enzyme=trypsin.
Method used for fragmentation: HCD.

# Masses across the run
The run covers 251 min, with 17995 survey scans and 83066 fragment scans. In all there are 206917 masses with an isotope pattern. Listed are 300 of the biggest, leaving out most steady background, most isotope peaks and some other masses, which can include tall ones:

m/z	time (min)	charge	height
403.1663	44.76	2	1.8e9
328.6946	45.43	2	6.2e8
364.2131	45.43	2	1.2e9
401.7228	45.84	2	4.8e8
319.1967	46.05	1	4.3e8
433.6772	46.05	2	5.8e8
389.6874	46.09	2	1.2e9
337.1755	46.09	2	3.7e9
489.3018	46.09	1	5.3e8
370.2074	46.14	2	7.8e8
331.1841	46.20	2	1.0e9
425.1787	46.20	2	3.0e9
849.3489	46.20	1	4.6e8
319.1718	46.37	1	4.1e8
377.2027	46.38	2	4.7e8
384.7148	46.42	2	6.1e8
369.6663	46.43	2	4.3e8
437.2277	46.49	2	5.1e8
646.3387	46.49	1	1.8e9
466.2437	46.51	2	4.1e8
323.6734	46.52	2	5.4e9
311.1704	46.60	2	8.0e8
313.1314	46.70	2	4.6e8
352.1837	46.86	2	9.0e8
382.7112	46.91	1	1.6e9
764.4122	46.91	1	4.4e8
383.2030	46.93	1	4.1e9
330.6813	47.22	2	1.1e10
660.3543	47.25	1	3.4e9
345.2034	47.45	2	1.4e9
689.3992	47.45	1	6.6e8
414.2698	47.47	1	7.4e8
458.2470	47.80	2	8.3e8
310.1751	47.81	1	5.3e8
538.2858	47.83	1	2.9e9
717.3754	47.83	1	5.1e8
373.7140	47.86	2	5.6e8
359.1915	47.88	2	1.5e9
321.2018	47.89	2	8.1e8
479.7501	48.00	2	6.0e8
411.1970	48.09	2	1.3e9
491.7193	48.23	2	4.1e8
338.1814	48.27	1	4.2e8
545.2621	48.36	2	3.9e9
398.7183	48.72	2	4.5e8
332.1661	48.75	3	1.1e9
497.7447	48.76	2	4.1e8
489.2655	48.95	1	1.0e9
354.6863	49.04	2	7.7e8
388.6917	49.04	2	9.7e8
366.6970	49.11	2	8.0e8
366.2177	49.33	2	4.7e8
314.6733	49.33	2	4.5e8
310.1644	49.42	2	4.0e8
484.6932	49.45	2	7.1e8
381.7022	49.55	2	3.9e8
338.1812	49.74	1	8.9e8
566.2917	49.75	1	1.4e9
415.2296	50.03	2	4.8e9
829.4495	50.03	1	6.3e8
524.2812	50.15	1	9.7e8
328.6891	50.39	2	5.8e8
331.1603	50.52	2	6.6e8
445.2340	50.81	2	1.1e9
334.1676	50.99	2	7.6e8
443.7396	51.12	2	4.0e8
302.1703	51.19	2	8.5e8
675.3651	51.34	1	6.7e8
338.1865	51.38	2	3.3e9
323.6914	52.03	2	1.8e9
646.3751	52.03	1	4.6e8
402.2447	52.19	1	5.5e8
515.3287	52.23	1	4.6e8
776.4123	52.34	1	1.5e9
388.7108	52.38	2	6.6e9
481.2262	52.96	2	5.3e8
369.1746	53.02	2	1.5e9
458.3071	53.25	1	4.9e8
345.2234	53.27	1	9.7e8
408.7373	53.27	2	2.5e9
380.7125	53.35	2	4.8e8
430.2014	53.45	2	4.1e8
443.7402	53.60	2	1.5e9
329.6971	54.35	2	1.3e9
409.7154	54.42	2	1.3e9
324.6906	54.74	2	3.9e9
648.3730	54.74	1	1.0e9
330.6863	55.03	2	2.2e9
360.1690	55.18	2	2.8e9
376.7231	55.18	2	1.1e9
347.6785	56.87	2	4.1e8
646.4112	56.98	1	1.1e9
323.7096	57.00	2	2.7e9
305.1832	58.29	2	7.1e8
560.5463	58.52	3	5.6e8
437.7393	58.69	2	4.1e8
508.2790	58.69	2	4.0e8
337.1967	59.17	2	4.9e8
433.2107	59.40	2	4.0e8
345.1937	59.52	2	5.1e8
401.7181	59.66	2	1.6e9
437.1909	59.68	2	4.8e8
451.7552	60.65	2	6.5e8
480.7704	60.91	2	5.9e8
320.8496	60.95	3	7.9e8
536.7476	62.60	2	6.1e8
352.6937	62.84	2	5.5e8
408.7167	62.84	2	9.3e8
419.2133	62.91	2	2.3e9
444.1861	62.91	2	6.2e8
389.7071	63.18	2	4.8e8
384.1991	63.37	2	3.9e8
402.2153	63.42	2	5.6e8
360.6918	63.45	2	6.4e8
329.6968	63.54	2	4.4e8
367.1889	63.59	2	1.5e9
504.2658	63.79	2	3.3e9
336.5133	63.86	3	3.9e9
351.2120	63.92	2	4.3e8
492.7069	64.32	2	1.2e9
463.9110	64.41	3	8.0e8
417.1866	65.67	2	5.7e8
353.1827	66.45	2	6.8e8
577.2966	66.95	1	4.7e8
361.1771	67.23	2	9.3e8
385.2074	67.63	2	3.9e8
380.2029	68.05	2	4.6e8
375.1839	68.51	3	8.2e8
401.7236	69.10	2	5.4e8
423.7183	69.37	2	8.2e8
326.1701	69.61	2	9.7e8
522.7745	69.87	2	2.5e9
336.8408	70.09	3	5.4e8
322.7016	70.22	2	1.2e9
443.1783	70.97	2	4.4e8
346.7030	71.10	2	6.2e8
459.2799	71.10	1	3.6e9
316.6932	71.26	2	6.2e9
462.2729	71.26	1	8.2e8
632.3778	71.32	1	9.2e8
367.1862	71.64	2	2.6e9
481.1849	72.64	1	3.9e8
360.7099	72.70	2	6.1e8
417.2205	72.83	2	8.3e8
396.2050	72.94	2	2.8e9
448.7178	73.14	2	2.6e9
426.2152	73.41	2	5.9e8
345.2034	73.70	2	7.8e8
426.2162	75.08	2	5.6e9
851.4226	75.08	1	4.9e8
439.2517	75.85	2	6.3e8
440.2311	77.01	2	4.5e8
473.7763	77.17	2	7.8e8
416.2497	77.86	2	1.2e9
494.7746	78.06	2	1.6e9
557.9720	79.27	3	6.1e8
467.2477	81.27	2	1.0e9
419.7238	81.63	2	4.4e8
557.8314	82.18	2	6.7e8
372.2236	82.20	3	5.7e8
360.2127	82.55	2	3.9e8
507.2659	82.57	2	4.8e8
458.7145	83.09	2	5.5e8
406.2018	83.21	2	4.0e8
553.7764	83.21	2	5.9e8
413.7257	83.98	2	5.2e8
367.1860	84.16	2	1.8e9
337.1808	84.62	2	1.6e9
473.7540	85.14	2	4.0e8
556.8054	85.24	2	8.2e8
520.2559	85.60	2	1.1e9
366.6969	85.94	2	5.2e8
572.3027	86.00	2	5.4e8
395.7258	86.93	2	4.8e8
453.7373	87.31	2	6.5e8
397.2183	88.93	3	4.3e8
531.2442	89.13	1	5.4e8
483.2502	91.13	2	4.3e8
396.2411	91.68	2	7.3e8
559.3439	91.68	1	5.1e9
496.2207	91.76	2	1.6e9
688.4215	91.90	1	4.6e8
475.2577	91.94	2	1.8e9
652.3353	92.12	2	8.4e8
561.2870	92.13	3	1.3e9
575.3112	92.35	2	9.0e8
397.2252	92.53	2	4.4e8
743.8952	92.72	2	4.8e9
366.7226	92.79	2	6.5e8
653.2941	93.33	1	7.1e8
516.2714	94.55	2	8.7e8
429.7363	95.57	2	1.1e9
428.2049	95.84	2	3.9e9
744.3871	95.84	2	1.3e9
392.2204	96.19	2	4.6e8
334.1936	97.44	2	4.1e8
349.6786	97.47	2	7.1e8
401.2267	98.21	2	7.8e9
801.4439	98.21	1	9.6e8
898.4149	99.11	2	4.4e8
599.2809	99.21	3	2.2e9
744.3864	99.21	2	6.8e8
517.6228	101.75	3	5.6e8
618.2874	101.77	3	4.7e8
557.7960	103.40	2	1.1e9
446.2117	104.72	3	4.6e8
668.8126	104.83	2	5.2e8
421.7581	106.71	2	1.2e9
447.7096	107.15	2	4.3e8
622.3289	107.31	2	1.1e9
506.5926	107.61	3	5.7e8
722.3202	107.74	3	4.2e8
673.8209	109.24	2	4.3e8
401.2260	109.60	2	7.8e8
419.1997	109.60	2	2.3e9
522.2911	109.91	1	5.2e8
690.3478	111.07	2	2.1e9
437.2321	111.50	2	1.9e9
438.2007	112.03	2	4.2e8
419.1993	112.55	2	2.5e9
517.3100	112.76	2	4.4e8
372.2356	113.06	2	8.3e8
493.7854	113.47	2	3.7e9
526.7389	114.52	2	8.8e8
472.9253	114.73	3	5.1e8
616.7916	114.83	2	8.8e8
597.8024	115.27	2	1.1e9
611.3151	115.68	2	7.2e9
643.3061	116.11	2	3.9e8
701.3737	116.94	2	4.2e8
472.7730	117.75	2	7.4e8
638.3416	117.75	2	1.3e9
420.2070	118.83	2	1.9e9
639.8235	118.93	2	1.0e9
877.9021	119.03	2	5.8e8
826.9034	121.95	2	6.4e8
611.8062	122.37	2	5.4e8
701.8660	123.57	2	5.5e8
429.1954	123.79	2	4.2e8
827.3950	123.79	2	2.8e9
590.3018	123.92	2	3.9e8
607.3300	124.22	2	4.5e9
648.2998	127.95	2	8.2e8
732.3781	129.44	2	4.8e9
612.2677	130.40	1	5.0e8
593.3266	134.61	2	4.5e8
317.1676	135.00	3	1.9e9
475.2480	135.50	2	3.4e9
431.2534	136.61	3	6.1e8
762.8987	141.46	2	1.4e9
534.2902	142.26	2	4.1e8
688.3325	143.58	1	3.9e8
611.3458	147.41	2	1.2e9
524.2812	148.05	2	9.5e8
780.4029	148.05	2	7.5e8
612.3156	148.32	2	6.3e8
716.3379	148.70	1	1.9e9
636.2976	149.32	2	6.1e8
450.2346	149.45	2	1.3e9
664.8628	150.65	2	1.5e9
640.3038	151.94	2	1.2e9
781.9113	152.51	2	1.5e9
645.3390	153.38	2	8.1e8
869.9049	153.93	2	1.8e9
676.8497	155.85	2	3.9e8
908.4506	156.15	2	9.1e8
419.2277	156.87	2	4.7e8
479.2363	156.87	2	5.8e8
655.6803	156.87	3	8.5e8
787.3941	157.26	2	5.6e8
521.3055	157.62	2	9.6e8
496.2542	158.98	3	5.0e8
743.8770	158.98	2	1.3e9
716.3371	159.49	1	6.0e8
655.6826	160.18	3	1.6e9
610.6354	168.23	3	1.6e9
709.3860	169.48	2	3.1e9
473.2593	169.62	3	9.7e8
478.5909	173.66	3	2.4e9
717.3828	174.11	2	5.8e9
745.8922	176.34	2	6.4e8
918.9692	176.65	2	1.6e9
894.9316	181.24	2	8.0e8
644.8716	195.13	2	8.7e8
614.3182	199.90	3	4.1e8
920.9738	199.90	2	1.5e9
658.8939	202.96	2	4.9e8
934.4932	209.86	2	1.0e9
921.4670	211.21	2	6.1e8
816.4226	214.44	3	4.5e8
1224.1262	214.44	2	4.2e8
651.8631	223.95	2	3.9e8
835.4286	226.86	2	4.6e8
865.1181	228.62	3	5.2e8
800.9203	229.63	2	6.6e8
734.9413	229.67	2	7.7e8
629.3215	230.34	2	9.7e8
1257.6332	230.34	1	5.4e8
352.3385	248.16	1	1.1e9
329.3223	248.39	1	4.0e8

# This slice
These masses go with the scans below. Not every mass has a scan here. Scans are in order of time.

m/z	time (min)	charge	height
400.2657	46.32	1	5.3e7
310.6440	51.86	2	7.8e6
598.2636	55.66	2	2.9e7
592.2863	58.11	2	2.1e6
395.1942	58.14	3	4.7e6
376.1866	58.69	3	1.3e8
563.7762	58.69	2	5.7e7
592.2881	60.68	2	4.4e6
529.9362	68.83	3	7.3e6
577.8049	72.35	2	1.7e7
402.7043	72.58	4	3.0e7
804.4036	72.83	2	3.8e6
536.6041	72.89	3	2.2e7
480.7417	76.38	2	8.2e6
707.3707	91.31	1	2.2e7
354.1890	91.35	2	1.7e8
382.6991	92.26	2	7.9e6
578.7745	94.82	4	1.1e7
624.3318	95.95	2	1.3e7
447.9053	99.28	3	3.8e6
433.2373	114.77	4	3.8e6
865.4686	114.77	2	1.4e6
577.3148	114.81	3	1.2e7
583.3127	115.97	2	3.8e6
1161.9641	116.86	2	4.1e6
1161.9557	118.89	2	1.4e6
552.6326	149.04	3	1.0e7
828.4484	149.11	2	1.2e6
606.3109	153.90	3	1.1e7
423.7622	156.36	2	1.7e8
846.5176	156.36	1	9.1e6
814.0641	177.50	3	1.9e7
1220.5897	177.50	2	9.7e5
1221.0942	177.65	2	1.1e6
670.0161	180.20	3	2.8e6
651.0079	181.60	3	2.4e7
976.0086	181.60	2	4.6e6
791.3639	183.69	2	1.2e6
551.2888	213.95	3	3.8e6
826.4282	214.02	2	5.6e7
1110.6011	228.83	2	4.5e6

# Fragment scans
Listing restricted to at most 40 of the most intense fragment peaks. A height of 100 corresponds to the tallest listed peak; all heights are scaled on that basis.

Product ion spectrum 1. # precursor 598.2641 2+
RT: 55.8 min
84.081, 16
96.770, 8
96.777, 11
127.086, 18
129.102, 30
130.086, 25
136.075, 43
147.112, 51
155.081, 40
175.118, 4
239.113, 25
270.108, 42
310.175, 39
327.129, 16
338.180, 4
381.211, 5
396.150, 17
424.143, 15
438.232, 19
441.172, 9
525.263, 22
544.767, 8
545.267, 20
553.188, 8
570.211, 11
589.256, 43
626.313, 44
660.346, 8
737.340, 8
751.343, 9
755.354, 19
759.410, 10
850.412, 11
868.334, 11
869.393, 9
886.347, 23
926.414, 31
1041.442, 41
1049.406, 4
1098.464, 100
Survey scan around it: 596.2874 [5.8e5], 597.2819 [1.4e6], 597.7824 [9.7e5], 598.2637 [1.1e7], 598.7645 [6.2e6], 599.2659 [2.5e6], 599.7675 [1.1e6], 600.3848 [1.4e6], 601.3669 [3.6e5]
Peptide: PGDGNETSGAYK
Conf.: high, 99%
Not ruled out: nothing close
Marked peaks: imm K-NH3 = 84.081, a2+ = 127.086, y1-H2O+ = 129.102, y1-NH3+ = 130.086, imm Y = 136.075, y1+ = 147.112, b2+ = 155.081, b3+ = 270.108, y2+ = 310.175, b4+ = 327.129, y3+ = 381.211, b5-NH3+ = 424.143, y4+ = 438.232, b5+ = 441.172, y5+ = 525.263, b6-NH3+ = 553.188, b6+ = 570.211, parent-H2O++ = 589.256, y6+ = 626.313, y7-H2O+ = 737.340, y7+ = 755.354, b10-H2O+ = 868.334, y8+ = 869.393, b10+ = 886.347, y9+ = 926.414, y10+ = 1041.442, b11+ = 1049.406, y11+ = 1098.464

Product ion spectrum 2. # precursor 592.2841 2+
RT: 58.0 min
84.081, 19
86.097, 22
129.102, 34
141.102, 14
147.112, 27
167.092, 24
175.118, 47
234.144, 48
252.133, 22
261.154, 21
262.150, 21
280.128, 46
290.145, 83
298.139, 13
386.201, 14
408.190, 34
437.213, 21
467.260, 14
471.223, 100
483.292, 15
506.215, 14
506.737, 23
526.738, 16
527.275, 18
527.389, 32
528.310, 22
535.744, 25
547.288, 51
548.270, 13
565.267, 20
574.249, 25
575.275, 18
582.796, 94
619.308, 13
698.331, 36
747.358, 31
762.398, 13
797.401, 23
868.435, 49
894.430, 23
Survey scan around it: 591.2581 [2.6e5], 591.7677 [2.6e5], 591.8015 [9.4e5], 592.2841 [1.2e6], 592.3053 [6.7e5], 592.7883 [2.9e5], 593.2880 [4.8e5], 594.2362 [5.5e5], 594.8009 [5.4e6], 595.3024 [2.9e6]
Peptide: IEH[Carbamidomethyl]QITDDR
Conf.: fairly high, 90%
Not ruled out: nothing close
Marked peaks: imm L/I = 86.097, y1+ = 175.118, y2+ = 290.145, b3+ = 437.213, y7++ = 471.223, y4+ = 506.215, y8-H2O++ = 526.738, y8++ = 535.744, b4+ = 565.267, y5+ = 619.308, y6+ = 747.358, b7+ = 894.430

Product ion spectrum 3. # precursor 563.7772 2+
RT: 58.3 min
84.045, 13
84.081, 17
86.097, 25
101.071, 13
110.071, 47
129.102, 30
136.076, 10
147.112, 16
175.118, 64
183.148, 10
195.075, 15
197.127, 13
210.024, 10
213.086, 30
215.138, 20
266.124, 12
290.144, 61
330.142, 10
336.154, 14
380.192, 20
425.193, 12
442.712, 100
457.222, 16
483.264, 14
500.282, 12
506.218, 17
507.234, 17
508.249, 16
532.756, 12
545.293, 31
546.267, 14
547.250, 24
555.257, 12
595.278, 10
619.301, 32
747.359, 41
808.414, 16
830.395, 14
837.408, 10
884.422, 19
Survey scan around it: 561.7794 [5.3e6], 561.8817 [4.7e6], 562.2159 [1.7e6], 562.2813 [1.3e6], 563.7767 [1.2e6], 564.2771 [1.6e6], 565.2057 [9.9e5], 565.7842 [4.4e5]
Compared with scan 2, this peptide measures about 57.01 Da lighter. The peaks in common include that scan's y1+, y2+, y4+, y5+ and y6+. Moved by the same mass, divided by the ion's charge: scan 2's b3+ to 380.192, b4+ to 508.249, b7+ to 837.408, y7++ to 442.712, y8++ to 507.234.
Peptide: IEHQITDDR
Conf.: high, 99%
Not ruled out: nothing close
Marked peaks: imm E-H2O = 84.045, imm L/I = 86.097, imm Q = 101.071, imm H = 110.071, y1+ = 175.118, a2+ = 215.138, int HQ = 266.124, y2+ = 290.144, b3+ = 380.192, y7++ = 442.712, y4+ = 506.218, y8++ = 507.234, b4+ = 508.249, parent-NH3++ = 555.257, y5+ = 619.301, y6+ = 747.359, b7+ = 837.408, y7+ = 884.422

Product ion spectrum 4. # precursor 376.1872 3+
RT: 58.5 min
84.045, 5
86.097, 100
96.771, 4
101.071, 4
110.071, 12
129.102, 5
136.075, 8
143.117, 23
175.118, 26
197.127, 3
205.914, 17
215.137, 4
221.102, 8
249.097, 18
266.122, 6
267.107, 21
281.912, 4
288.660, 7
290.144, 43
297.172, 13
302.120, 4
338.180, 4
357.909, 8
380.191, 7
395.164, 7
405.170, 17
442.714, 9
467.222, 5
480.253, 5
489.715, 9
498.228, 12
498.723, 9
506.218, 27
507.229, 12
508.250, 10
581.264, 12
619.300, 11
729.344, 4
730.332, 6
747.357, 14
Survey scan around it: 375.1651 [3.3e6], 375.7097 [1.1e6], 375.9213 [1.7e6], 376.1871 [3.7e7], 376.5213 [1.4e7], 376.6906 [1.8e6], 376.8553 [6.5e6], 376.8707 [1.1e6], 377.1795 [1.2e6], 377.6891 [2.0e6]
Same neutral mass as scan 3, in a different charge state and at about the same time. Shared peaks include scan 3's b4+, y1+, y2+, y4+, y5+, y6+, y7++ and y8++.
Peptide: IEHQITDDR
Conf.: high, 99%
Not ruled out: nothing close
Marked peaks: imm E-H2O = 84.045, imm L/I = 86.097, imm Q = 101.071, imm H = 110.071, y1+ = 175.118, a2+ = 215.137, int EH-H2O = 249.097, int HQ = 266.122, int EH = 267.107, y2+ = 290.144, b3+ = 380.191, int EHQ = 395.164, y3+ = 405.170, y7++ = 442.714, a4+ = 480.253, y8-H2O++ = 498.228, y8-NH3++ = 498.723, y4+ = 506.218, y8++ = 507.229, b4+ = 508.250, y5+ = 619.300, y6-H2O+ = 729.344, y6-NH3+ = 730.332, y6+ = 747.357

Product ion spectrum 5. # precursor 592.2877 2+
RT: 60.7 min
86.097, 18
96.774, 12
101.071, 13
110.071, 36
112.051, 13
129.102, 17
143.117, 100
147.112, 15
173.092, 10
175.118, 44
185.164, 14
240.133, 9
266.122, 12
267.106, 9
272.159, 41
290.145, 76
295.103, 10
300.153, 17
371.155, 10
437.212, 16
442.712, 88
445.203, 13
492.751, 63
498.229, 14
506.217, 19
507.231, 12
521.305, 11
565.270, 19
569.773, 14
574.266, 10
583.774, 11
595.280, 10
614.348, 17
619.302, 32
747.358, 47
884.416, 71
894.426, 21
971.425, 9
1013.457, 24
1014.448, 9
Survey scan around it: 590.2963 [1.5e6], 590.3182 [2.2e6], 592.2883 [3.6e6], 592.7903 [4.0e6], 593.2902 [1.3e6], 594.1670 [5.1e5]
The same precursor as scan 2, but 3 min later. A modification may sit on another residue here, which would move the fragments between the two sites. Recurring here: that scan's b3+, b4+, b7+, y1+, y2+, y4+, y5+ and y6+.
Peptide: [Carbamidomethyl]-IEHQITDDR
Conf.: fairly high, 85%
Not ruled out: nothing close
Marked peaks: imm L/I = 86.097, imm Q = 101.071, imm H = 110.071, a1+ = 143.117, y1+ = 175.118, int HQ = 266.122, int EH = 267.106, a2+ = 272.159, y2+ = 290.145, b2+ = 300.153, b3+ = 437.212, y7++ = 442.712, y8-H2O++ = 498.229, y4+ = 506.217, y8++ = 507.231, b4+ = 565.270, parent-NH3++ = 583.774, y5+ = 619.302, y6+ = 747.358, y7+ = 884.416, b7+ = 894.426, y8+ = 1013.457

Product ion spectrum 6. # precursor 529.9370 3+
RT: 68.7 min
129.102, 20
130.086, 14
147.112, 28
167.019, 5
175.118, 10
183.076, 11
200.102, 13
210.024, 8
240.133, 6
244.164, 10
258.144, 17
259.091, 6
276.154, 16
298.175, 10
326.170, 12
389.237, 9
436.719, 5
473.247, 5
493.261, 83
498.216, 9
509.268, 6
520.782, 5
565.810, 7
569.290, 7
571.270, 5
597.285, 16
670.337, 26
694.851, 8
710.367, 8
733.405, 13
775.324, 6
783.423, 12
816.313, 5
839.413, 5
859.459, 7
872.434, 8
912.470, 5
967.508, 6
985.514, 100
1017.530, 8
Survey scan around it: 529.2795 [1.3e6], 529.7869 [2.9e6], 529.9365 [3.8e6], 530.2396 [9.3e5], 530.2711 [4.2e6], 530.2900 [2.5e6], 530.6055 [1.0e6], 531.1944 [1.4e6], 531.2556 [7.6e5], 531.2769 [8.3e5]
Peptide: AQEELSAAQQK[Carbamidomethyl]AEK
Conf.: very low, 35%
Not ruled out: nothing close
Marked peaks: y1-H2O+ = 129.102, y1-NH3+ = 130.086, y1+ = 147.112, b2-NH3+ = 183.076, b2+ = 200.102, y2-H2O+ = 258.144, y2+ = 276.154, y9++ = 509.268, y10++ = 565.810, b5+ = 571.270, y12++ = 694.851, y7+ = 859.459, y9+ = 1017.530

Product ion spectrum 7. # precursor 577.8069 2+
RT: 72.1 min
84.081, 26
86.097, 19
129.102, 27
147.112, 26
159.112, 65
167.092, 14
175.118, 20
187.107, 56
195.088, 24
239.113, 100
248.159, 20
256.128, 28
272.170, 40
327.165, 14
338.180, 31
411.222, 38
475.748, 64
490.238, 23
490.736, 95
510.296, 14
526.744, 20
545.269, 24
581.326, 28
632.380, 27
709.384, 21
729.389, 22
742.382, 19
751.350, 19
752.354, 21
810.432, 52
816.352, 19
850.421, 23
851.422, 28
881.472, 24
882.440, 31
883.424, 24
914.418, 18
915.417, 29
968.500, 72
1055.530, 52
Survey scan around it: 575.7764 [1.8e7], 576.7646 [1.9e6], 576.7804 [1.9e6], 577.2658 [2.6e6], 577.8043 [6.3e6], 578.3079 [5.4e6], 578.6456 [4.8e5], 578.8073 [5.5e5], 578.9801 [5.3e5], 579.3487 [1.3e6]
Peptide: VSSATQAVYTK
Conf.: high, 99%
Not ruled out: nothing close
Marked peaks: imm K-NH3 = 84.081, y1-H2O+ = 129.102, y1+ = 147.112, a2+ = 159.112, b2+ = 187.107, y2+ = 248.159, b3-H2O+ = 256.128, b4-H2O+ = 327.165, y3+ = 411.222, y9-H2O++ = 475.748, y5+ = 581.326, y6+ = 709.384, y7+ = 810.432, y8+ = 881.472, y9+ = 968.500, y10+ = 1055.530

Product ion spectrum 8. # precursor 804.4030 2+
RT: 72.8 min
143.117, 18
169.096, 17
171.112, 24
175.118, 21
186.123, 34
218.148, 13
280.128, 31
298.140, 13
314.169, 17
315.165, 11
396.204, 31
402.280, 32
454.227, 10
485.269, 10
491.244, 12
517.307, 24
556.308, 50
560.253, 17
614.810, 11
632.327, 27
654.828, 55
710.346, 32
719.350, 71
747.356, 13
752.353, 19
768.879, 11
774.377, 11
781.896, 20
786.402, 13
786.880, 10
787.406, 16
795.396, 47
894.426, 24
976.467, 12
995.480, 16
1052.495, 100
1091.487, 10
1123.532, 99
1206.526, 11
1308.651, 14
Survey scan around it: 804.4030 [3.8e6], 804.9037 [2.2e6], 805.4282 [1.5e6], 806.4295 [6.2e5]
Peptide: AVEK[Carbamidomethyl]AGTFDDDKVR
Conf.: fairly high, 90%
Not ruled out: nothing close
Marked peaks: a2+ = 143.117, b2+ = 171.112, y1+ = 175.118, int EK[Carbamidomethyl] = 315.165, y3+ = 402.280, b4+ = 485.269, y4+ = 517.307, b5+ = 556.308, y5+ = 632.327, y11++ = 654.828, y12-H2O++ = 710.346, y12++ = 719.350, y6+ = 747.356, y13++ = 768.879, parent-H2O++ = 795.396, y7+ = 894.426, b9+ = 976.467, y8+ = 995.480, y9+ = 1052.495, b10+ = 1091.487, y10+ = 1123.532, b11+ = 1206.526, y11+ = 1308.651

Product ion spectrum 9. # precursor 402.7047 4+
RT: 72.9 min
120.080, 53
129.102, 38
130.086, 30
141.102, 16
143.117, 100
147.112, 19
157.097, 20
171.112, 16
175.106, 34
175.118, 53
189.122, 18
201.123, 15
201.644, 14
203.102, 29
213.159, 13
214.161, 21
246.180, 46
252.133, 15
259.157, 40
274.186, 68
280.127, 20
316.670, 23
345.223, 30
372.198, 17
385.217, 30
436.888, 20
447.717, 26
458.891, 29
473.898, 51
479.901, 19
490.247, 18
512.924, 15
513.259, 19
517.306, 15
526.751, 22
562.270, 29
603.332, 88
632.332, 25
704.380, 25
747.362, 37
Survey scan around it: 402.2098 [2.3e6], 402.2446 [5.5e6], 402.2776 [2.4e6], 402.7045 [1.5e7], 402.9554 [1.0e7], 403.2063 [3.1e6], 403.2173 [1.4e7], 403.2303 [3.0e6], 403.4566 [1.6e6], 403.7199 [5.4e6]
Peptide: AVEK[Carbamidomethyl]AGTFDDDKVR
Conf.: low, 50%
Not ruled out: [Carbamidomethyl]-AVEKAGTFDDDKVR, very low, 25%; AVE[Carbamidomethyl]KAGTFDDDKVR, very low, 15%
Marked peaks (top candidate): imm F = 120.080, a2+ = 143.117, b2+ = 171.112, y1+ = 175.118, y3++ = 201.644, y4++ = 259.157, y2+ = 274.186, y5++ = 316.670, y11+++ = 436.888, y7++ = 447.717, y12+++ = 479.901, y13+++ = 512.924, y13+++ isotope = 513.259, y4+ = 517.306, y9++ = 526.751, y10++ = 562.270, y5+ = 632.332, y6+ = 747.362

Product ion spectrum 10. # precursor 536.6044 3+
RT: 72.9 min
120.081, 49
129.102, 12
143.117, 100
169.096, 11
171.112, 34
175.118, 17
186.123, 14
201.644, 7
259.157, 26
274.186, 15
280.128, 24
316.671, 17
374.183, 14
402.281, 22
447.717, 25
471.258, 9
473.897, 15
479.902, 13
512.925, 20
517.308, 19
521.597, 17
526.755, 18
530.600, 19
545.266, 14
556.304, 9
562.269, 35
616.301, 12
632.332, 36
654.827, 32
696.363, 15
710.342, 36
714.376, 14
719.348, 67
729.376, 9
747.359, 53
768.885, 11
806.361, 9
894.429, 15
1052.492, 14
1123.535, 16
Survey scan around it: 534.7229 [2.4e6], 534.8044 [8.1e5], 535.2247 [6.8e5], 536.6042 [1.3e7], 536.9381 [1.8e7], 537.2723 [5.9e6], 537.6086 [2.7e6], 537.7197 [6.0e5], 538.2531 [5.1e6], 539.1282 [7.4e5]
The same neutral mass as scan 8, in a different charge state and at about the same time. Shared peaks include scan 8's y5+, y6+, y7+, y9+, y10+, y11++, y12++ and y13++.
Peptide: AVEK[Carbamidomethyl]AGTFDDDKVR
Conf.: fairly high, 90%
Not ruled out: nothing close
Marked peaks: imm F = 120.081, a2+ = 143.117, b2+ = 171.112, y1+ = 175.118, y3++ = 201.644, y4++ = 259.157, y2+ = 274.186, y5++ = 316.671, y6++ = 374.183, y3+ = 402.281, y7++ = 447.717, y12+++ = 479.902, y13+++ = 512.925, y4+ = 517.308, y9++ = 526.755, parent-H2O+++ = 530.600, b5+ = 556.304, y10++ = 562.269, y5+ = 632.332, y11++ = 654.827, b7-H2O+ = 696.363, y12-H2O++ = 710.342, b7+ = 714.376, y12++ = 719.348, y6+ = 747.359, y13++ = 768.885, y7+ = 894.429, y9+ = 1052.492, y10+ = 1123.535

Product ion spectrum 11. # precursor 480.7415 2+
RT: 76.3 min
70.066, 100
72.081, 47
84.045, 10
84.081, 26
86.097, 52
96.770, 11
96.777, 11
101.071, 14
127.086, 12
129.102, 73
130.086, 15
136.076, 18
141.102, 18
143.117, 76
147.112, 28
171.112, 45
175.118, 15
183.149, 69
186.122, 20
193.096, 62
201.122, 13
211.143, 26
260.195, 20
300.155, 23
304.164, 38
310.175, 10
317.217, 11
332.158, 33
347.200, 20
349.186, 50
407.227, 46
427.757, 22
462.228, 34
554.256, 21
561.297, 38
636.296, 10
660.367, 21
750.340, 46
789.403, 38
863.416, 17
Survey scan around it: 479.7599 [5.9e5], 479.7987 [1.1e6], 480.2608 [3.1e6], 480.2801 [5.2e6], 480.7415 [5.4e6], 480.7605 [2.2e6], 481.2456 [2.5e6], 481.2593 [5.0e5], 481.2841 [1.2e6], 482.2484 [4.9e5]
Peptide: PLNGGDPYK
Conf.: high, 99%
Not ruled out: nothing close
Marked peaks: imm P = 70.066, imm K-NH3 = 84.081, imm L/I = 86.097, y1-H2O+ = 129.102, y1-NH3+ = 130.086, imm Y = 136.076, y1+ = 147.112, a2+ = 183.149, b2+ = 211.143, y2+ = 310.175, y3+ = 407.227, b6+ = 554.256, y6+ = 636.296, y7+ = 750.340, y8+ = 863.416

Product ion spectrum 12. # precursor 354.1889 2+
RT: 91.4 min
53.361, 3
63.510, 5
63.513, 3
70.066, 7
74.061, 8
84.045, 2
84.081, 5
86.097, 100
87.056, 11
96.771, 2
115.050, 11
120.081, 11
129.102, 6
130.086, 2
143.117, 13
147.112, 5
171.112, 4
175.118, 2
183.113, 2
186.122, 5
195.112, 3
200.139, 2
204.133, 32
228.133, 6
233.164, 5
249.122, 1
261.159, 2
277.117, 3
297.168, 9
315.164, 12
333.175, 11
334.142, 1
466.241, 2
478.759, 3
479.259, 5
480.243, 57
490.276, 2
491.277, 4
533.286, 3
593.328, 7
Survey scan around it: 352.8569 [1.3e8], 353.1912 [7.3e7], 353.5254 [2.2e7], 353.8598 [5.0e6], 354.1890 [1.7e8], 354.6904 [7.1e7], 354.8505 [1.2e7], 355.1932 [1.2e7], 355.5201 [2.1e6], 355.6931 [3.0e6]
Peptide: GGLFEGK
Conf.: fairly high, 95%
Not ruled out: nothing close
Marked peaks: imm E-H2O = 84.045, imm K-NH3 = 84.081, imm L/I = 86.097, a2+ = 87.056, b2+ = 115.050, imm F = 120.081, y1-H2O+ = 129.102, y1-NH3+ = 130.086, int GL-CO = 143.117, y1+ = 147.112, int GL = 171.112, y2-H2O+ = 186.122, a3+ = 200.139, y2+ = 204.133, b3+ = 228.133, int LF-CO = 233.164, int FE-CO = 249.122, int LF = 261.159, int FE = 277.117, y5++ = 297.168, y3-H2O+ = 315.164, y3+ = 333.175, y4+ = 480.243, y5+ = 593.328

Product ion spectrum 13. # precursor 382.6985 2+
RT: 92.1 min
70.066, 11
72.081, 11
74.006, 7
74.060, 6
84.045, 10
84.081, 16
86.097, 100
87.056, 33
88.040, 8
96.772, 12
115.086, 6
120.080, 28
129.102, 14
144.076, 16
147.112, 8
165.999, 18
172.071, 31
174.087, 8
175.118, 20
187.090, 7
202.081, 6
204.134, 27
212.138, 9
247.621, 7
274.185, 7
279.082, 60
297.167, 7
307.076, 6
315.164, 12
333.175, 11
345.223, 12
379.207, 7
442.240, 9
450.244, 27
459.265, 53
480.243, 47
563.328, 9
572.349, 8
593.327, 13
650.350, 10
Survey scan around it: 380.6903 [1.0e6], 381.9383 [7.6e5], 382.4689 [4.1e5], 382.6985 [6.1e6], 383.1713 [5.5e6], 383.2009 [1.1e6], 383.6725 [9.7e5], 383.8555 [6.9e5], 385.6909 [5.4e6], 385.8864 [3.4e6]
Relative to scan 12, the neutral mass is about 57.02 Da heavier. The peaks in common include scan 12's y1+, y2+, y3+, y4+, y5+ and y5++. Moved by the same mass: that scan's b2+ to 172.071.
Peptide: [Carbamidomethyl]-GGLFEGK
Conf.: fairly high, 85%
Not ruled out: nothing close
Marked peaks: imm E-H2O = 84.045, imm K-NH3 = 84.081, imm L/I = 86.097, a1+ = 87.056, imm F = 120.080, y1-H2O+ = 129.102, a2+ = 144.076, y1+ = 147.112, b2+ = 172.071, y2+ = 204.134, y5++ = 297.167, y3-H2O+ = 315.164, y3+ = 333.175, y4+ = 480.243, y5+ = 593.327, y6+ = 650.350

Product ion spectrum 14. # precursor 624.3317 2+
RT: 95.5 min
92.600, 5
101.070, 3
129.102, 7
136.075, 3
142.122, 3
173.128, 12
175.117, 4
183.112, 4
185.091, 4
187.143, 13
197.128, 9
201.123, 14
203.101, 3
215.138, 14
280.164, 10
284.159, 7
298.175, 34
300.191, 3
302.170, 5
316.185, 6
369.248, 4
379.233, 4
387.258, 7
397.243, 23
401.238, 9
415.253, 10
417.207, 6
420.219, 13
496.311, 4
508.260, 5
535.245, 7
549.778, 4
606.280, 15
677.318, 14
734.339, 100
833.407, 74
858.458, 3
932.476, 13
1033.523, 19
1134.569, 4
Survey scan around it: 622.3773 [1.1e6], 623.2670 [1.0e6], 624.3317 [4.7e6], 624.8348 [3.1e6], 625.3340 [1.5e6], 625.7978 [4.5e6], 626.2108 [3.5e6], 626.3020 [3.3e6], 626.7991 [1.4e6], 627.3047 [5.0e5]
Peptide: ITTVVGAADSASR
Conf.: high, 99%
Not ruled out: nothing close
Marked peaks: int TV-CO = 173.128, y1+ = 175.117, int TV-H2O = 183.112, int TT-H2O = 185.091, a2+ = 187.143, b2-H2O+ = 197.128, int TV = 201.123, int TT = 203.101, b2+ = 215.138, int TTV-H2O = 284.159, b3-H2O+ = 298.175, int TVV = 300.191, int TTV = 302.170, b3+ = 316.185, a4+ = 387.258, b4-H2O+ = 397.243, int TTVV = 401.238, b4+ = 415.253, y9++ = 417.207, y4+ = 420.219, b5-H2O+ = 496.311, y11-H2O++ = 508.260, y5+ = 535.245, y6+ = 606.280, y7+ = 677.318, y8+ = 734.339, y9+ = 833.407, y10+ = 932.476, y11+ = 1033.523, y12+ = 1134.569

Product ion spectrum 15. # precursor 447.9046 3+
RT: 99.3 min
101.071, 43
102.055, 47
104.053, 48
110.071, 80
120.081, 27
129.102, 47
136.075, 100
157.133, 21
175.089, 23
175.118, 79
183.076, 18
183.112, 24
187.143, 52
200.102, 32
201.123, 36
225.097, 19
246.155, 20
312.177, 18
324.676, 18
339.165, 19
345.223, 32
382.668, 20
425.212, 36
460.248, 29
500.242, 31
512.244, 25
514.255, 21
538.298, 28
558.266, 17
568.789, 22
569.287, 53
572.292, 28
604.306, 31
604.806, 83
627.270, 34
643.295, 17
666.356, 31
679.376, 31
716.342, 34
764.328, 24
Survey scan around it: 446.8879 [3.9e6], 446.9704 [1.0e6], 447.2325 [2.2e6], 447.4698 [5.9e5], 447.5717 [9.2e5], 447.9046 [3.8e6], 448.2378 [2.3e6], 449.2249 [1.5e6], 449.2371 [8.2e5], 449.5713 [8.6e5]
Peptide: AQAILQGSPYHR picked at isotope +1
Conf.: low, 60%
Not ruled out: nothing close
Marked peaks: imm Q = 101.071, imm H = 110.071, imm Y = 136.075, y1+ = 175.118, b2-NH3+ = 183.076, b2+ = 200.102, y2+ = 312.177, y4+ = 572.292, y6+ = 716.342

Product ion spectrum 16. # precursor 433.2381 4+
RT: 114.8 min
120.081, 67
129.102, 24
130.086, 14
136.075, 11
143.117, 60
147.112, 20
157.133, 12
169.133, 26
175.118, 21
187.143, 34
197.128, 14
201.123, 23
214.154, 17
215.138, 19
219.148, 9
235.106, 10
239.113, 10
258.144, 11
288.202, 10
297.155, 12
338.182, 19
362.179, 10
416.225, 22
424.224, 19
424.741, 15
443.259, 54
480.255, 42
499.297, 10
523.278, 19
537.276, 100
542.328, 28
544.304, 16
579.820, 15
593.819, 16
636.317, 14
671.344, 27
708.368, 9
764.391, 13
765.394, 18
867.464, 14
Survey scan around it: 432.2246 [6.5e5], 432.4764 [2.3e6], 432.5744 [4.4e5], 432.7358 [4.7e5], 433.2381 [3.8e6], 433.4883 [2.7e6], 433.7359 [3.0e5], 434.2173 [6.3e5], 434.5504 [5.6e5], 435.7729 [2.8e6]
Peptide: RREEIFQNLTPAQK
Conf.: fairly high, 90%
Not ruled out: nothing close
Marked peaks: imm F = 120.081, y1-H2O+ = 129.102, y1-NH3+ = 130.086, y1+ = 147.112, y2-NH3+ = 258.144, int PAQ = 297.155, b6++ = 416.225, y4+ = 443.259, b7++ = 480.255, b8++ = 537.276, y5+ = 544.304, b9++ = 593.819

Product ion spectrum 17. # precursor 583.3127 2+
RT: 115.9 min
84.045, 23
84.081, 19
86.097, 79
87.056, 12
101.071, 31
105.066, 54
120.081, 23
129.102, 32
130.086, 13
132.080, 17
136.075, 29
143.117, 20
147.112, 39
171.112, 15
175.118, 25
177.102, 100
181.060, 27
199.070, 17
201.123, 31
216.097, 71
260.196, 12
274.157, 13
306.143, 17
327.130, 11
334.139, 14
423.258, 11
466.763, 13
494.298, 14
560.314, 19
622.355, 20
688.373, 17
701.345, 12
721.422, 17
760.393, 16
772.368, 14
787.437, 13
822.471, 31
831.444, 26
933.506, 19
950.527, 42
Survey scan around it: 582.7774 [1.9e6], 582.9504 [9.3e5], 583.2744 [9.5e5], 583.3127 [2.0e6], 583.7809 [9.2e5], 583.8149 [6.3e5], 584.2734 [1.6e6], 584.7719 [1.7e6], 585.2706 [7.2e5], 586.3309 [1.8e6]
Peptide: SQQTVQAYLK
Conf.: high, 99%
Not ruled out: nothing close
Marked peaks: imm Q-NH3 = 84.045, imm K-NH3 = 84.081, imm L/I = 86.097, imm Q = 101.071, y1-H2O+ = 129.102, y1-NH3+ = 130.086, imm Y = 136.075, y1+ = 147.112, b2-NH3+ = 199.070, int TV = 201.123, b2+ = 216.097, y2+ = 260.196, b3-NH3+ = 327.130, y3+ = 423.258, y8-H2O++ = 466.763, y4+ = 494.298, y5+ = 622.355, y6+ = 721.422, y7+ = 822.471, y8-NH3+ = 933.506, y8+ = 950.527

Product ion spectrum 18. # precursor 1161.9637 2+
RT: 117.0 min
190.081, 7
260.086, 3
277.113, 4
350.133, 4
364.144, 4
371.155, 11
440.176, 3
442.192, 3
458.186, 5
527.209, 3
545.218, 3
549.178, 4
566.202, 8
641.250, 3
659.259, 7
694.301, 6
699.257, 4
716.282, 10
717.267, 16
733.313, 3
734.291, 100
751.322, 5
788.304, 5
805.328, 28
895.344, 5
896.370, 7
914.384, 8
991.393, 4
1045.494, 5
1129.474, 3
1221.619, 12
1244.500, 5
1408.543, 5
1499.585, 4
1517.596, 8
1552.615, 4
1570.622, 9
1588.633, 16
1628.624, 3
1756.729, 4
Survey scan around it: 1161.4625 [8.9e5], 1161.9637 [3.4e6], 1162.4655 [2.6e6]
Peptide: YADSSGLGYSQDSGEAPASDSSNG picked at isotope +1
Conf.: high, 99%
Not ruled out: nothing close
Marked peaks: y2+ = 190.081, y3-NH3+ = 260.086, y3+ = 277.113, b3+ = 350.133, y4+ = 364.144, int PASD = 371.155, int PASDS = 458.186, int PASDSS = 545.218, y6-NH3+ = 549.178, y6+ = 566.202, b7+ = 694.301, y8-H2O+ = 716.282, y8-NH3+ = 717.267, b8-H2O+ = 733.313, y8+ = 734.291, b8+ = 751.322, y9-NH3+ = 788.304, y9+ = 805.328, b9-H2O+ = 896.370, b9+ = 914.384, y11+ = 991.393, b11+ = 1129.474, b12+ = 1244.500, y15+ = 1408.543, b15-H2O+ = 1499.585, b15+ = 1517.596, b16-H2O+ = 1570.622, b16+ = 1588.633, y17+ = 1628.624, b18+ = 1756.729

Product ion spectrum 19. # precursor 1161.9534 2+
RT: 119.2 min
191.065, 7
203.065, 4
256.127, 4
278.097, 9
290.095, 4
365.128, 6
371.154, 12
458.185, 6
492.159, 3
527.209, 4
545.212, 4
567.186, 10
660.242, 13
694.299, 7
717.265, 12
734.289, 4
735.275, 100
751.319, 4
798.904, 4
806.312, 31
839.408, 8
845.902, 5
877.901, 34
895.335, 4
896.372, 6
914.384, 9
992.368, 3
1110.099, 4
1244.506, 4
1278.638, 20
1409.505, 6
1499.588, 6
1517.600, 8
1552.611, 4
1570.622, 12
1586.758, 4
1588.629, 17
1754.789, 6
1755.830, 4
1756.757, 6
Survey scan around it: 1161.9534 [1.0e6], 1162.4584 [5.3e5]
Peptide: YADSSGLGYSQDSGEAPASDSSN[Deamidated]G
Conf.: fairly high, 85%
Not ruled out: nothing close
Marked peaks: y2+ = 191.065, int DS = 203.065, int PAS = 256.127, y3+ = 278.097, int DSS = 290.095, y4+ = 365.128, int PASD = 371.154, int PASDS = 458.185, y6+ = 567.186, b7+ = 694.299, y8-H2O+ = 717.265, y8+ = 735.275, b8+ = 751.319, y9+ = 806.312, b9-H2O+ = 896.372, b9+ = 914.384, y11+ = 992.368, b12+ = 1244.506, b15-H2O+ = 1499.588, b15+ = 1517.600, b16-H2O+ = 1570.622, b16+ = 1588.629

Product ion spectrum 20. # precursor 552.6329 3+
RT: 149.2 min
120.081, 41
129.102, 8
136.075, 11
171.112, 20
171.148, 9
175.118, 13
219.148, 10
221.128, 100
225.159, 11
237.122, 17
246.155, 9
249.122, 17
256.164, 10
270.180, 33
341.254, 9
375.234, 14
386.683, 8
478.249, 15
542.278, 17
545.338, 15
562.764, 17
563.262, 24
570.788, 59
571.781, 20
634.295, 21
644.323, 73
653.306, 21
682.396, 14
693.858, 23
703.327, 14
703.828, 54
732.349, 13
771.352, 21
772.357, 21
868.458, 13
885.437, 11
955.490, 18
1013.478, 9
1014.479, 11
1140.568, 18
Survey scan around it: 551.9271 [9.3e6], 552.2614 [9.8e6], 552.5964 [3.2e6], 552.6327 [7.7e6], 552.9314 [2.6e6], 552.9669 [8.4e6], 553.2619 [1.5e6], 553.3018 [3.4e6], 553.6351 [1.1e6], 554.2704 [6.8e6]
Peptide: IGVVFGGASGEHAVSIR
Conf.: high, 99%
Not ruled out: nothing close
Marked peaks: imm F = 120.081, b2+ = 171.112, y1+ = 175.118, int GVV = 256.164, b3+ = 270.180, y3+ = 375.234, y9++ = 478.249, y11++ = 542.278, y5+ = 545.338, y12++ = 570.788, y13++ = 644.323, y6+ = 682.396, y14++ = 693.858, y8+ = 868.458, y9+ = 955.490, y12+ = 1140.568

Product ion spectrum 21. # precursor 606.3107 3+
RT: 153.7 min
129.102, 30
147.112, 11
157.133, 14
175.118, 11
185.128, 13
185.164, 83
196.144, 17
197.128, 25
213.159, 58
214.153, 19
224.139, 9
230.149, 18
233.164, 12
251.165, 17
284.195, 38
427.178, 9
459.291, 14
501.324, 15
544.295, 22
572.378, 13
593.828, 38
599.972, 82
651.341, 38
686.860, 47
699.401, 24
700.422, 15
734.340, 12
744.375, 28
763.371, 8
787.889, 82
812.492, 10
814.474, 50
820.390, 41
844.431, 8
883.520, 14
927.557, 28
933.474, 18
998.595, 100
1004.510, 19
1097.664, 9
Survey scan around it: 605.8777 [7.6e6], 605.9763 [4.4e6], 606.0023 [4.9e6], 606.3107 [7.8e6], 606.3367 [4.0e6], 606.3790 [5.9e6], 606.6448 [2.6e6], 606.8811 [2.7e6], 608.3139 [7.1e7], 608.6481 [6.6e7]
Peptide: QLSDADVTEQIDGLRR picked at isotope +1
Conf.: high, 99%
Not ruled out: nothing close
Marked peaks: y1+ = 175.118, a2+ = 214.153, b2-H2O+ = 224.139, y4++ = 251.165, b4-NH3+ = 427.178, y4+ = 501.324, y9++ = 544.295, y10++ = 593.828, parent-H2O+++ = 599.972, y11++ = 651.341, y12++ = 686.860, y13++ = 744.375, y14++ = 787.889, y15++ = 844.431

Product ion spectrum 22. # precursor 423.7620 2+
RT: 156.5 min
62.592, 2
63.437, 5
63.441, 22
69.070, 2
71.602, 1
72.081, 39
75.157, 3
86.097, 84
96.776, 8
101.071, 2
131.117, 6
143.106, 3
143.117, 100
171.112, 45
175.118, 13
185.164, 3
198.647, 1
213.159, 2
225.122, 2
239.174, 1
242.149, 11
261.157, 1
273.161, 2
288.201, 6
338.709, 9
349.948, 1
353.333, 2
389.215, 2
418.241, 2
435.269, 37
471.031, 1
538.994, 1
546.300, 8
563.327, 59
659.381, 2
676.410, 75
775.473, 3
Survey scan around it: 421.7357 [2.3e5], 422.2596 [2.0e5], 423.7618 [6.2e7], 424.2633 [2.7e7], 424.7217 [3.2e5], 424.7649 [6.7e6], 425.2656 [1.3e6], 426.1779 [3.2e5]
Peptide: AVIQFLR
Conf.: fairly high, 95%
Not ruled out: nothing close
Marked peaks: imm V = 72.081, imm L/I = 86.097, imm Q = 101.071, a2+ = 143.117, b2+ = 171.112, y1+ = 175.118, int VI-CO = 185.164, int VI = 213.159, int IQ = 242.149, int FL = 261.157, y2+ = 288.201, y5++ = 338.709, int IQF = 389.215, y3-NH3+ = 418.241, y3+ = 435.269, y4-NH3+ = 546.300, y4+ = 563.327, y5-NH3+ = 659.381, y5+ = 676.410, y6+ = 775.473

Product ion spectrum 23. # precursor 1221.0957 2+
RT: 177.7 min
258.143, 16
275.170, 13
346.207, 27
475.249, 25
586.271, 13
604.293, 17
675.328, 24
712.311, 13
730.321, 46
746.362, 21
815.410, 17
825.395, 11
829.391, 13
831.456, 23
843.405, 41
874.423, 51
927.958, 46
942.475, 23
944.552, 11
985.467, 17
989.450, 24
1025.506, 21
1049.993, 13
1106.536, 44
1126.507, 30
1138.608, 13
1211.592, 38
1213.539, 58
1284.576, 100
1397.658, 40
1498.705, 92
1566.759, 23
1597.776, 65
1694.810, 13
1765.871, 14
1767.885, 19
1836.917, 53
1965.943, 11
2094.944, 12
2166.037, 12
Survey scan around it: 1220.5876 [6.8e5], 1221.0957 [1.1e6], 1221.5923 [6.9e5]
Peptide: IDIEDSGIVTIASHDGAAAEEAQK picked at isotope +1
Conf.: high, 99%
Not ruled out: nothing close
Marked peaks: y2-NH3+ = 258.143, y2+ = 275.170, y3+ = 346.207, y4+ = 475.249, b5+ = 586.271, y5+ = 604.293, y6+ = 675.328, b7-H2O+ = 712.311, b7+ = 730.321, y7+ = 746.362, a8+ = 815.410, b8-H2O+ = 825.395, b8+ = 843.405, y9+ = 874.423, y19++ = 927.958, b9+ = 942.475, y20++ = 985.467, y10+ = 989.450, b10-H2O+ = 1025.506, y21++ = 1049.993, y22++ = 1106.536, y11+ = 1126.507, parent-H2O++ = 1211.592, y12+ = 1213.539, y13+ = 1284.576, y14+ = 1397.658, y15+ = 1498.705, b15+ = 1566.759, y16+ = 1597.776, b17+ = 1694.810, y18+ = 1767.885, b20+ = 1965.943

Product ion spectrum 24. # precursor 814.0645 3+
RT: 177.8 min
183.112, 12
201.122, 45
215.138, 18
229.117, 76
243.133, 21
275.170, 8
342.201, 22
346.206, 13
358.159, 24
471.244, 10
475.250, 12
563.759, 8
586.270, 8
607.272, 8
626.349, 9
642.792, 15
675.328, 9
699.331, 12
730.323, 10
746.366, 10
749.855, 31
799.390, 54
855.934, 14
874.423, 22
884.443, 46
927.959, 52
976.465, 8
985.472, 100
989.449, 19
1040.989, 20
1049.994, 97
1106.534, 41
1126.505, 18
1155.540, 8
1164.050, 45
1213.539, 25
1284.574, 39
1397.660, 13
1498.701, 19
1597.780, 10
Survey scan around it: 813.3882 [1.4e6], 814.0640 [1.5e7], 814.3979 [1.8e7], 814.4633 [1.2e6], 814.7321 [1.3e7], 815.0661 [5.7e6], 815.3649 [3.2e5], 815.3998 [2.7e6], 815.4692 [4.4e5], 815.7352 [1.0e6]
Peptide: IDIEDSGIVTIASHDGAAAEEAQK
Conf.: high, 99%
Not ruled out: nothing close
Marked peaks: a2+ = 201.122, int TI = 215.138, b2+ = 229.117, int IE = 243.133, y2+ = 275.170, b3+ = 342.201, y3+ = 346.206, int DIE = 358.159, b4+ = 471.244, y4+ = 475.250, y11++ = 563.759, b5+ = 586.270, y12++ = 607.272, y13++ = 642.792, y6+ = 675.328, y14++ = 699.331, b7+ = 730.323, y7+ = 746.366, y15++ = 749.855, y16++ = 799.390, y17++ = 855.934, y9+ = 874.423, y18++ = 884.443, y19++ = 927.959, y20-H2O++ = 976.465, y20++ = 985.472, y10+ = 989.449, y21-H2O++ = 1040.989, y21++ = 1049.994, y22++ = 1106.534, y11+ = 1126.505, y23-NH3++ = 1155.540, y23++ = 1164.050, y12+ = 1213.539, y13+ = 1284.574, y14+ = 1397.660, y15+ = 1498.701, y16+ = 1597.780

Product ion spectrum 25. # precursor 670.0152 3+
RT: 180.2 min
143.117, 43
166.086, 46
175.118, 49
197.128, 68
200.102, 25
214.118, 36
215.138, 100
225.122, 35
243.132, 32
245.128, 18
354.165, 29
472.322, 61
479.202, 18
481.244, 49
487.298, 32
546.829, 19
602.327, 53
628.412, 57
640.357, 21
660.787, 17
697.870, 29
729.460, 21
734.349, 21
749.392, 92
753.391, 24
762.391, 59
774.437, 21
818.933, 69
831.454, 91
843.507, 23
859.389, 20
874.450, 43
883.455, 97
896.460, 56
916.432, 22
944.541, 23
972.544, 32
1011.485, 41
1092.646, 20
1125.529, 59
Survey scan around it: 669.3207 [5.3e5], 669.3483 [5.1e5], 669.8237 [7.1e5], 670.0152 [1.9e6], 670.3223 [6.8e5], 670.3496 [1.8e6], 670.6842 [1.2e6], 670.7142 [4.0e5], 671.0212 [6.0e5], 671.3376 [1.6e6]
Peptide: EIELEDH[Carbamidomethyl]IENTGVALIR
Conf.: medium, 70%
Not ruled out: nothing close
Marked peaks: y1+ = 175.118, a2+ = 215.138, b2-H2O+ = 225.122, b2+ = 243.132, b3-H2O+ = 354.165, y4+ = 472.322, y6+ = 628.412, y11++ = 640.357, y12++ = 697.870, y7+ = 729.460, y13-H2O++ = 753.391, y13++ = 762.391, y14++ = 818.933, y8+ = 843.507, y15-H2O++ = 874.450, y15++ = 883.455, y9+ = 972.544

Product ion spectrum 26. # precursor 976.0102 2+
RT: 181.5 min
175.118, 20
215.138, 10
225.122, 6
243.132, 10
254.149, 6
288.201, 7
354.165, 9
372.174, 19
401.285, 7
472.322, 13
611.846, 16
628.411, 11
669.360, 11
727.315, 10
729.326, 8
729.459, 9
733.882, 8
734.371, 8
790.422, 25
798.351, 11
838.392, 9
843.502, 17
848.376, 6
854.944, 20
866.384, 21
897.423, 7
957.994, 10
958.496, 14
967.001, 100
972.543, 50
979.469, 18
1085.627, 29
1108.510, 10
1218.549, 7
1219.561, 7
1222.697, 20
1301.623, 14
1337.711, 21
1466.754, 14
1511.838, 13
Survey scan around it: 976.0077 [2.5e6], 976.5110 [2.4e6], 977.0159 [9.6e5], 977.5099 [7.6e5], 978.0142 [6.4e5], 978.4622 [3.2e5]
Peptide: EIELEDHIENTGVALIR
Conf.: high, 99%
Not ruled out: nothing close
Marked peaks: y1+ = 175.118, a2+ = 215.138, b2-H2O+ = 225.122, b2+ = 243.132, y2+ = 288.201, b3-H2O+ = 354.165, b3+ = 372.174, y3+ = 401.285, y4+ = 472.322, y11++ = 611.846, y6+ = 628.411, y12++ = 669.360, b6+ = 729.326, y7+ = 729.459, y13++ = 733.882, y14++ = 790.422, a7+ = 838.392, y8+ = 843.502, b7-H2O+ = 848.376, y15++ = 854.944, b7+ = 866.384, parent-H2O++ = 967.001, y9+ = 972.543, b8+ = 979.469, y10+ = 1085.627, b9+ = 1108.510, y12+ = 1337.711, y13+ = 1466.754

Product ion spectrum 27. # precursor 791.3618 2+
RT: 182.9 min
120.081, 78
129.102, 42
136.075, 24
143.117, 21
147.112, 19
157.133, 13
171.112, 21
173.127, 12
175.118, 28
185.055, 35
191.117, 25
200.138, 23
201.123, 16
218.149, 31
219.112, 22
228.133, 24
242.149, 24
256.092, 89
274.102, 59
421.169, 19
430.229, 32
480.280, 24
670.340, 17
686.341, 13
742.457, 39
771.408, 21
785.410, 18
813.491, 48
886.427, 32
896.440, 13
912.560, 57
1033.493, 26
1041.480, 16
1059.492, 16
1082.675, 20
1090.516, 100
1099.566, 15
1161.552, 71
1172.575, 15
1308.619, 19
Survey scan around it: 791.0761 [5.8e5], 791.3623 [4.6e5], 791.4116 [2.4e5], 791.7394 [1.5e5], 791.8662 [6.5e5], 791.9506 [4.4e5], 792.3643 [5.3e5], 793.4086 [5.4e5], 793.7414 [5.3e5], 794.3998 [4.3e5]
Peptide: DSAFAGFDYQYVAK
Conf.: high, 99%
Not ruled out: nothing close
Marked peaks: imm F = 120.081, y1-H2O+ = 129.102, imm Y = 136.075, int VA-CO = 143.117, y1+ = 147.112, int VA = 171.112, b2-H2O+ = 185.055, int AF-CO = 191.117, y2-H2O+ = 200.138, y2-NH3+ = 201.123, y2+ = 218.149, int AF = 219.112, b3-H2O+ = 256.092, b3+ = 274.102, b4+ = 421.169, y4+ = 480.280, y7+ = 886.427, y8+ = 1033.493, y9+ = 1090.516, y10+ = 1161.552, y11+ = 1308.619

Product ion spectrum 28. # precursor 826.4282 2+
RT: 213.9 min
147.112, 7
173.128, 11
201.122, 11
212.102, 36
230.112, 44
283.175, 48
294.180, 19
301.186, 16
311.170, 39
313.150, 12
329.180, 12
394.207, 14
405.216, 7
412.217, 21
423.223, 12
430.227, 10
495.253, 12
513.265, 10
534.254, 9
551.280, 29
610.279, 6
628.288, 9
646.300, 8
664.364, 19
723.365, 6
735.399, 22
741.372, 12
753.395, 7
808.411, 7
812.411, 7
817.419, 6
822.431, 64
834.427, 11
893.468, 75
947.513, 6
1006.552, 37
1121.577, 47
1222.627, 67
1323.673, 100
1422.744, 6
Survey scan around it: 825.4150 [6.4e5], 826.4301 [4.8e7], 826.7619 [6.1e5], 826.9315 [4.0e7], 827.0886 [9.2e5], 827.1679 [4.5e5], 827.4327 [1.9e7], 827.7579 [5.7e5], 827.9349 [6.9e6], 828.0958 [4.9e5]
Peptide: AGTVTTDLASAIQEFK
Conf.: high, 99%
Not ruled out: nothing close
Marked peaks: y1+ = 147.112, int TV-CO = 173.128, int TV = 201.122, b3-H2O+ = 212.102, b3+ = 230.112, y2+ = 294.180, a4+ = 301.186, b4-H2O+ = 311.170, b4+ = 329.180, b5-H2O+ = 412.217, y3+ = 423.223, b5+ = 430.227, b6-H2O+ = 513.265, y4-NH3+ = 534.254, y4+ = 551.280, b7-H2O+ = 628.288, b7+ = 646.300, y5+ = 664.364, y6+ = 735.399, b8-H2O+ = 741.372, y14-H2O++ = 753.395, b9-H2O+ = 812.411, parent-H2O++ = 817.419, y7+ = 822.431, y8+ = 893.468, y9+ = 1006.552, y10+ = 1121.577, y11+ = 1222.627, y12+ = 1323.673, y13+ = 1422.744

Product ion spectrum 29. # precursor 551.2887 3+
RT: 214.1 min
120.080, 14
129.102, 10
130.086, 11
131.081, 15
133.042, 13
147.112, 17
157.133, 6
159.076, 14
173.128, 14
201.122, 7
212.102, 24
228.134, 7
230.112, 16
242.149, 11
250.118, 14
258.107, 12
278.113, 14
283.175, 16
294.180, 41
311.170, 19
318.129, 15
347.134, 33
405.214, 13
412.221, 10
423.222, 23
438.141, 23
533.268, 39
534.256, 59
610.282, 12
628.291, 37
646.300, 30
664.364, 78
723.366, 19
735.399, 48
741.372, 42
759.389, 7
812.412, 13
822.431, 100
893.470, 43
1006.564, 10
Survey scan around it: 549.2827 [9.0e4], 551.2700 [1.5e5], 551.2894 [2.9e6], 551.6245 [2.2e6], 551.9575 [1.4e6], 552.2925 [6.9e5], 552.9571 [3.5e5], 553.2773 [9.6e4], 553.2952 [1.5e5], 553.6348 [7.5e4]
The same neutral mass as scan 28, in a different charge state and at about the same time. Shared peaks include scan 28's b7+, y1+, y2+, y3+, y5+, y6+, y7+ and y8+.
Peptide: AGTVTTDLASAIQEFK
Conf.: high, 99%
Not ruled out: nothing close
Marked peaks: imm F = 120.080, y1-H2O+ = 129.102, y1-NH3+ = 130.086, int GT-CO = 131.081, y1+ = 147.112, int GT = 159.076, int TV-CO = 173.128, int TV = 201.122, b3-H2O+ = 212.102, b3+ = 230.112, int IQ = 242.149, int QE = 258.107, y2+ = 294.180, b4-H2O+ = 311.170, int TTD = 318.129, y3-H2O+ = 405.214, b5-H2O+ = 412.221, y3+ = 423.222, y4-H2O+ = 533.268, y4-NH3+ = 534.256, b7-H2O+ = 628.291, b7+ = 646.300, y5+ = 664.364, y6+ = 735.399, b8-H2O+ = 741.372, b8+ = 759.389, b9-H2O+ = 812.412, y7+ = 822.431, y8+ = 893.470

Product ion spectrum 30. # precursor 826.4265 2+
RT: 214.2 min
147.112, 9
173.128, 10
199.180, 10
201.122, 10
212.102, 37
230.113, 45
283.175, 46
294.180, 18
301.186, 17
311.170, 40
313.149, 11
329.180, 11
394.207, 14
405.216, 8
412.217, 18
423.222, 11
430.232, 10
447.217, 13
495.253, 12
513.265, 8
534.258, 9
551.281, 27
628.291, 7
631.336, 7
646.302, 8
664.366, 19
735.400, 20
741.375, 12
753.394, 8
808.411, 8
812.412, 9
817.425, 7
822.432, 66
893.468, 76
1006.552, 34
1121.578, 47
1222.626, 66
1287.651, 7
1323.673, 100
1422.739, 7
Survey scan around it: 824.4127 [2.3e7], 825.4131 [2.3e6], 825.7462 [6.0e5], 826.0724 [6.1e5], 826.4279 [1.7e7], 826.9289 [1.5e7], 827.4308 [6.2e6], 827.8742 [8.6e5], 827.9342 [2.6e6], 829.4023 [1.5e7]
The same precursor as scan 28 and at about the same time. Recurring here: scan 28's y6+, y7+, y8+, y9+, y10+, y11+, y12+ and y13+.
Peptide: AGTVTTDLASAIQEFK
Conf.: high, 99%
Not ruled out: nothing close
Marked peaks: y1+ = 147.112, int TV-CO = 173.128, int TV = 201.122, b3-H2O+ = 212.102, b3+ = 230.113, y2+ = 294.180, a4+ = 301.186, b4-H2O+ = 311.170, b4+ = 329.180, y3-H2O+ = 405.216, b5-H2O+ = 412.217, y3+ = 423.222, b5+ = 430.232, b6-H2O+ = 513.265, y4-NH3+ = 534.258, y4+ = 551.281, b7-H2O+ = 628.291, b7+ = 646.302, y5+ = 664.366, y6+ = 735.400, b8-H2O+ = 741.375, y14-H2O++ = 753.394, b9-H2O+ = 812.412, parent-H2O++ = 817.425, y7+ = 822.432, y8+ = 893.468, y9+ = 1006.552, y10+ = 1121.578, y11+ = 1222.626, y12+ = 1323.673, y13+ = 1422.739

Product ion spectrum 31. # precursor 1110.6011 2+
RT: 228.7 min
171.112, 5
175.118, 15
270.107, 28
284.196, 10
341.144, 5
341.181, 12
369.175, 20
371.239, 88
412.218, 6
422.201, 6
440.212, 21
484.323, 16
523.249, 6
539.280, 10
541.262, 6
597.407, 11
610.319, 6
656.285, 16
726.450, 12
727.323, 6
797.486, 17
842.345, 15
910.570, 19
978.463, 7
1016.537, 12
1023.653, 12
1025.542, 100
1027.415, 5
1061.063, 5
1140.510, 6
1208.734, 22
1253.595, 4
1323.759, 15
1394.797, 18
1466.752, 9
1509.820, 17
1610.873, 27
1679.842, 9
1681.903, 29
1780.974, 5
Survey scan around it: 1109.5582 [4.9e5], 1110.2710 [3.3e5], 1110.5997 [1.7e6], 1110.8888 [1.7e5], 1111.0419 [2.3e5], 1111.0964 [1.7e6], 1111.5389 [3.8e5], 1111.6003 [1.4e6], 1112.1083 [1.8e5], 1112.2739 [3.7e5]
Peptide: VAPGDVATDADGQILAELIPVR
Conf.: fairly high, 90%
Not ruled out: nothing close
Marked peaks: b2+ = 171.112, y1+ = 175.118, int PGD = 270.107, int APGD = 341.144, int PGDV = 369.175, y3+ = 371.239, a5+ = 412.218, b5-H2O+ = 422.201, b5+ = 440.212, y4+ = 484.323, b6+ = 539.280, int PGDVAT = 541.262, y5+ = 597.407, b7+ = 610.319, y6+ = 726.450, y7+ = 797.486, y8+ = 910.570, y20-H2O++ = 1016.537, y9+ = 1023.653, y20++ = 1025.542, y21++ = 1061.063, y11+ = 1208.734, y12+ = 1323.759, y13+ = 1394.797, y14+ = 1509.820, y15+ = 1610.873, y16+ = 1681.903, y17+ = 1780.974

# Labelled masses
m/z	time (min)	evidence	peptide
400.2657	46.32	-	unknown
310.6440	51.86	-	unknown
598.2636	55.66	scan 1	PGDGNETSGAYK
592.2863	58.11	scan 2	IEH[Carbamidomethyl]QITDDR
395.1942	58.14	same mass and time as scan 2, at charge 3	IEH[Carbamidomethyl]QITDDR
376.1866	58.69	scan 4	IEHQITDDR
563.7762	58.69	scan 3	IEHQITDDR
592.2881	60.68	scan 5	[Carbamidomethyl]-IEHQITDDR
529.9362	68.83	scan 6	AQEELSAAQQK[Carbamidomethyl]AEK (only a guess)
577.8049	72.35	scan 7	VSSATQAVYTK
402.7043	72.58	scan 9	AVEK[Carbamidomethyl]AGTFDDDKVR (site uncertain)
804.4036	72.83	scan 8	AVEK[Carbamidomethyl]AGTFDDDKVR
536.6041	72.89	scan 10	AVEK[Carbamidomethyl]AGTFDDDKVR
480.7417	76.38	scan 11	PLNGGDPYK
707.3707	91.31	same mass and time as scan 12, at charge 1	GGLFEGK
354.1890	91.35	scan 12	GGLFEGK
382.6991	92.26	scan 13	[Carbamidomethyl]-GGLFEGK
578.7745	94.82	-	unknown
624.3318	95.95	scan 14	ITTVVGAADSASR
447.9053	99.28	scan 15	AQAILQGSPYHR picked at isotope +1 (uncertain)
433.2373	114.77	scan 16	RREEIFQNLTPAQK
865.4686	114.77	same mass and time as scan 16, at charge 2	RREEIFQNLTPAQK
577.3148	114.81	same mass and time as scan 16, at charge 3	RREEIFQNLTPAQK
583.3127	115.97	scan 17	SQQTVQAYLK
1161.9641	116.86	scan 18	YADSSGLGYSQDSGEAPASDSSNG picked at isotope +1
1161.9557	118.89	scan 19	YADSSGLGYSQDSGEAPASDSSN[Deamidated]G
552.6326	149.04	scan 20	IGVVFGGASGEHAVSIR
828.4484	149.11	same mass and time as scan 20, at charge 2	IGVVFGGASGEHAVSIR
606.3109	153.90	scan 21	QLSDADVTEQIDGLRR picked at isotope +1
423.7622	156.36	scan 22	AVIQFLR
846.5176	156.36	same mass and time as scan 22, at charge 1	AVIQFLR
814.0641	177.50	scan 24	IDIEDSGIVTIASHDGAAAEEAQK
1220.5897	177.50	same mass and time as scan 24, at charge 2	IDIEDSGIVTIASHDGAAAEEAQK
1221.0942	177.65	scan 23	IDIEDSGIVTIASHDGAAAEEAQK picked at isotope +1
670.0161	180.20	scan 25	EIELEDH[Carbamidomethyl]IENTGVALIR (uncertain)
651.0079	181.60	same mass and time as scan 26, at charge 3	EIELEDHIENTGVALIR
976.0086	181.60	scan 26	EIELEDHIENTGVALIR
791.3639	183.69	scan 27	DSAFAGFDYQYVAK
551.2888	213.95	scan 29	AGTVTTDLASAIQEFK
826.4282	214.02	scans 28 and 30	AGTVTTDLASAIQEFK
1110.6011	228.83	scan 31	VAPGDVATDADGQILAELIPVR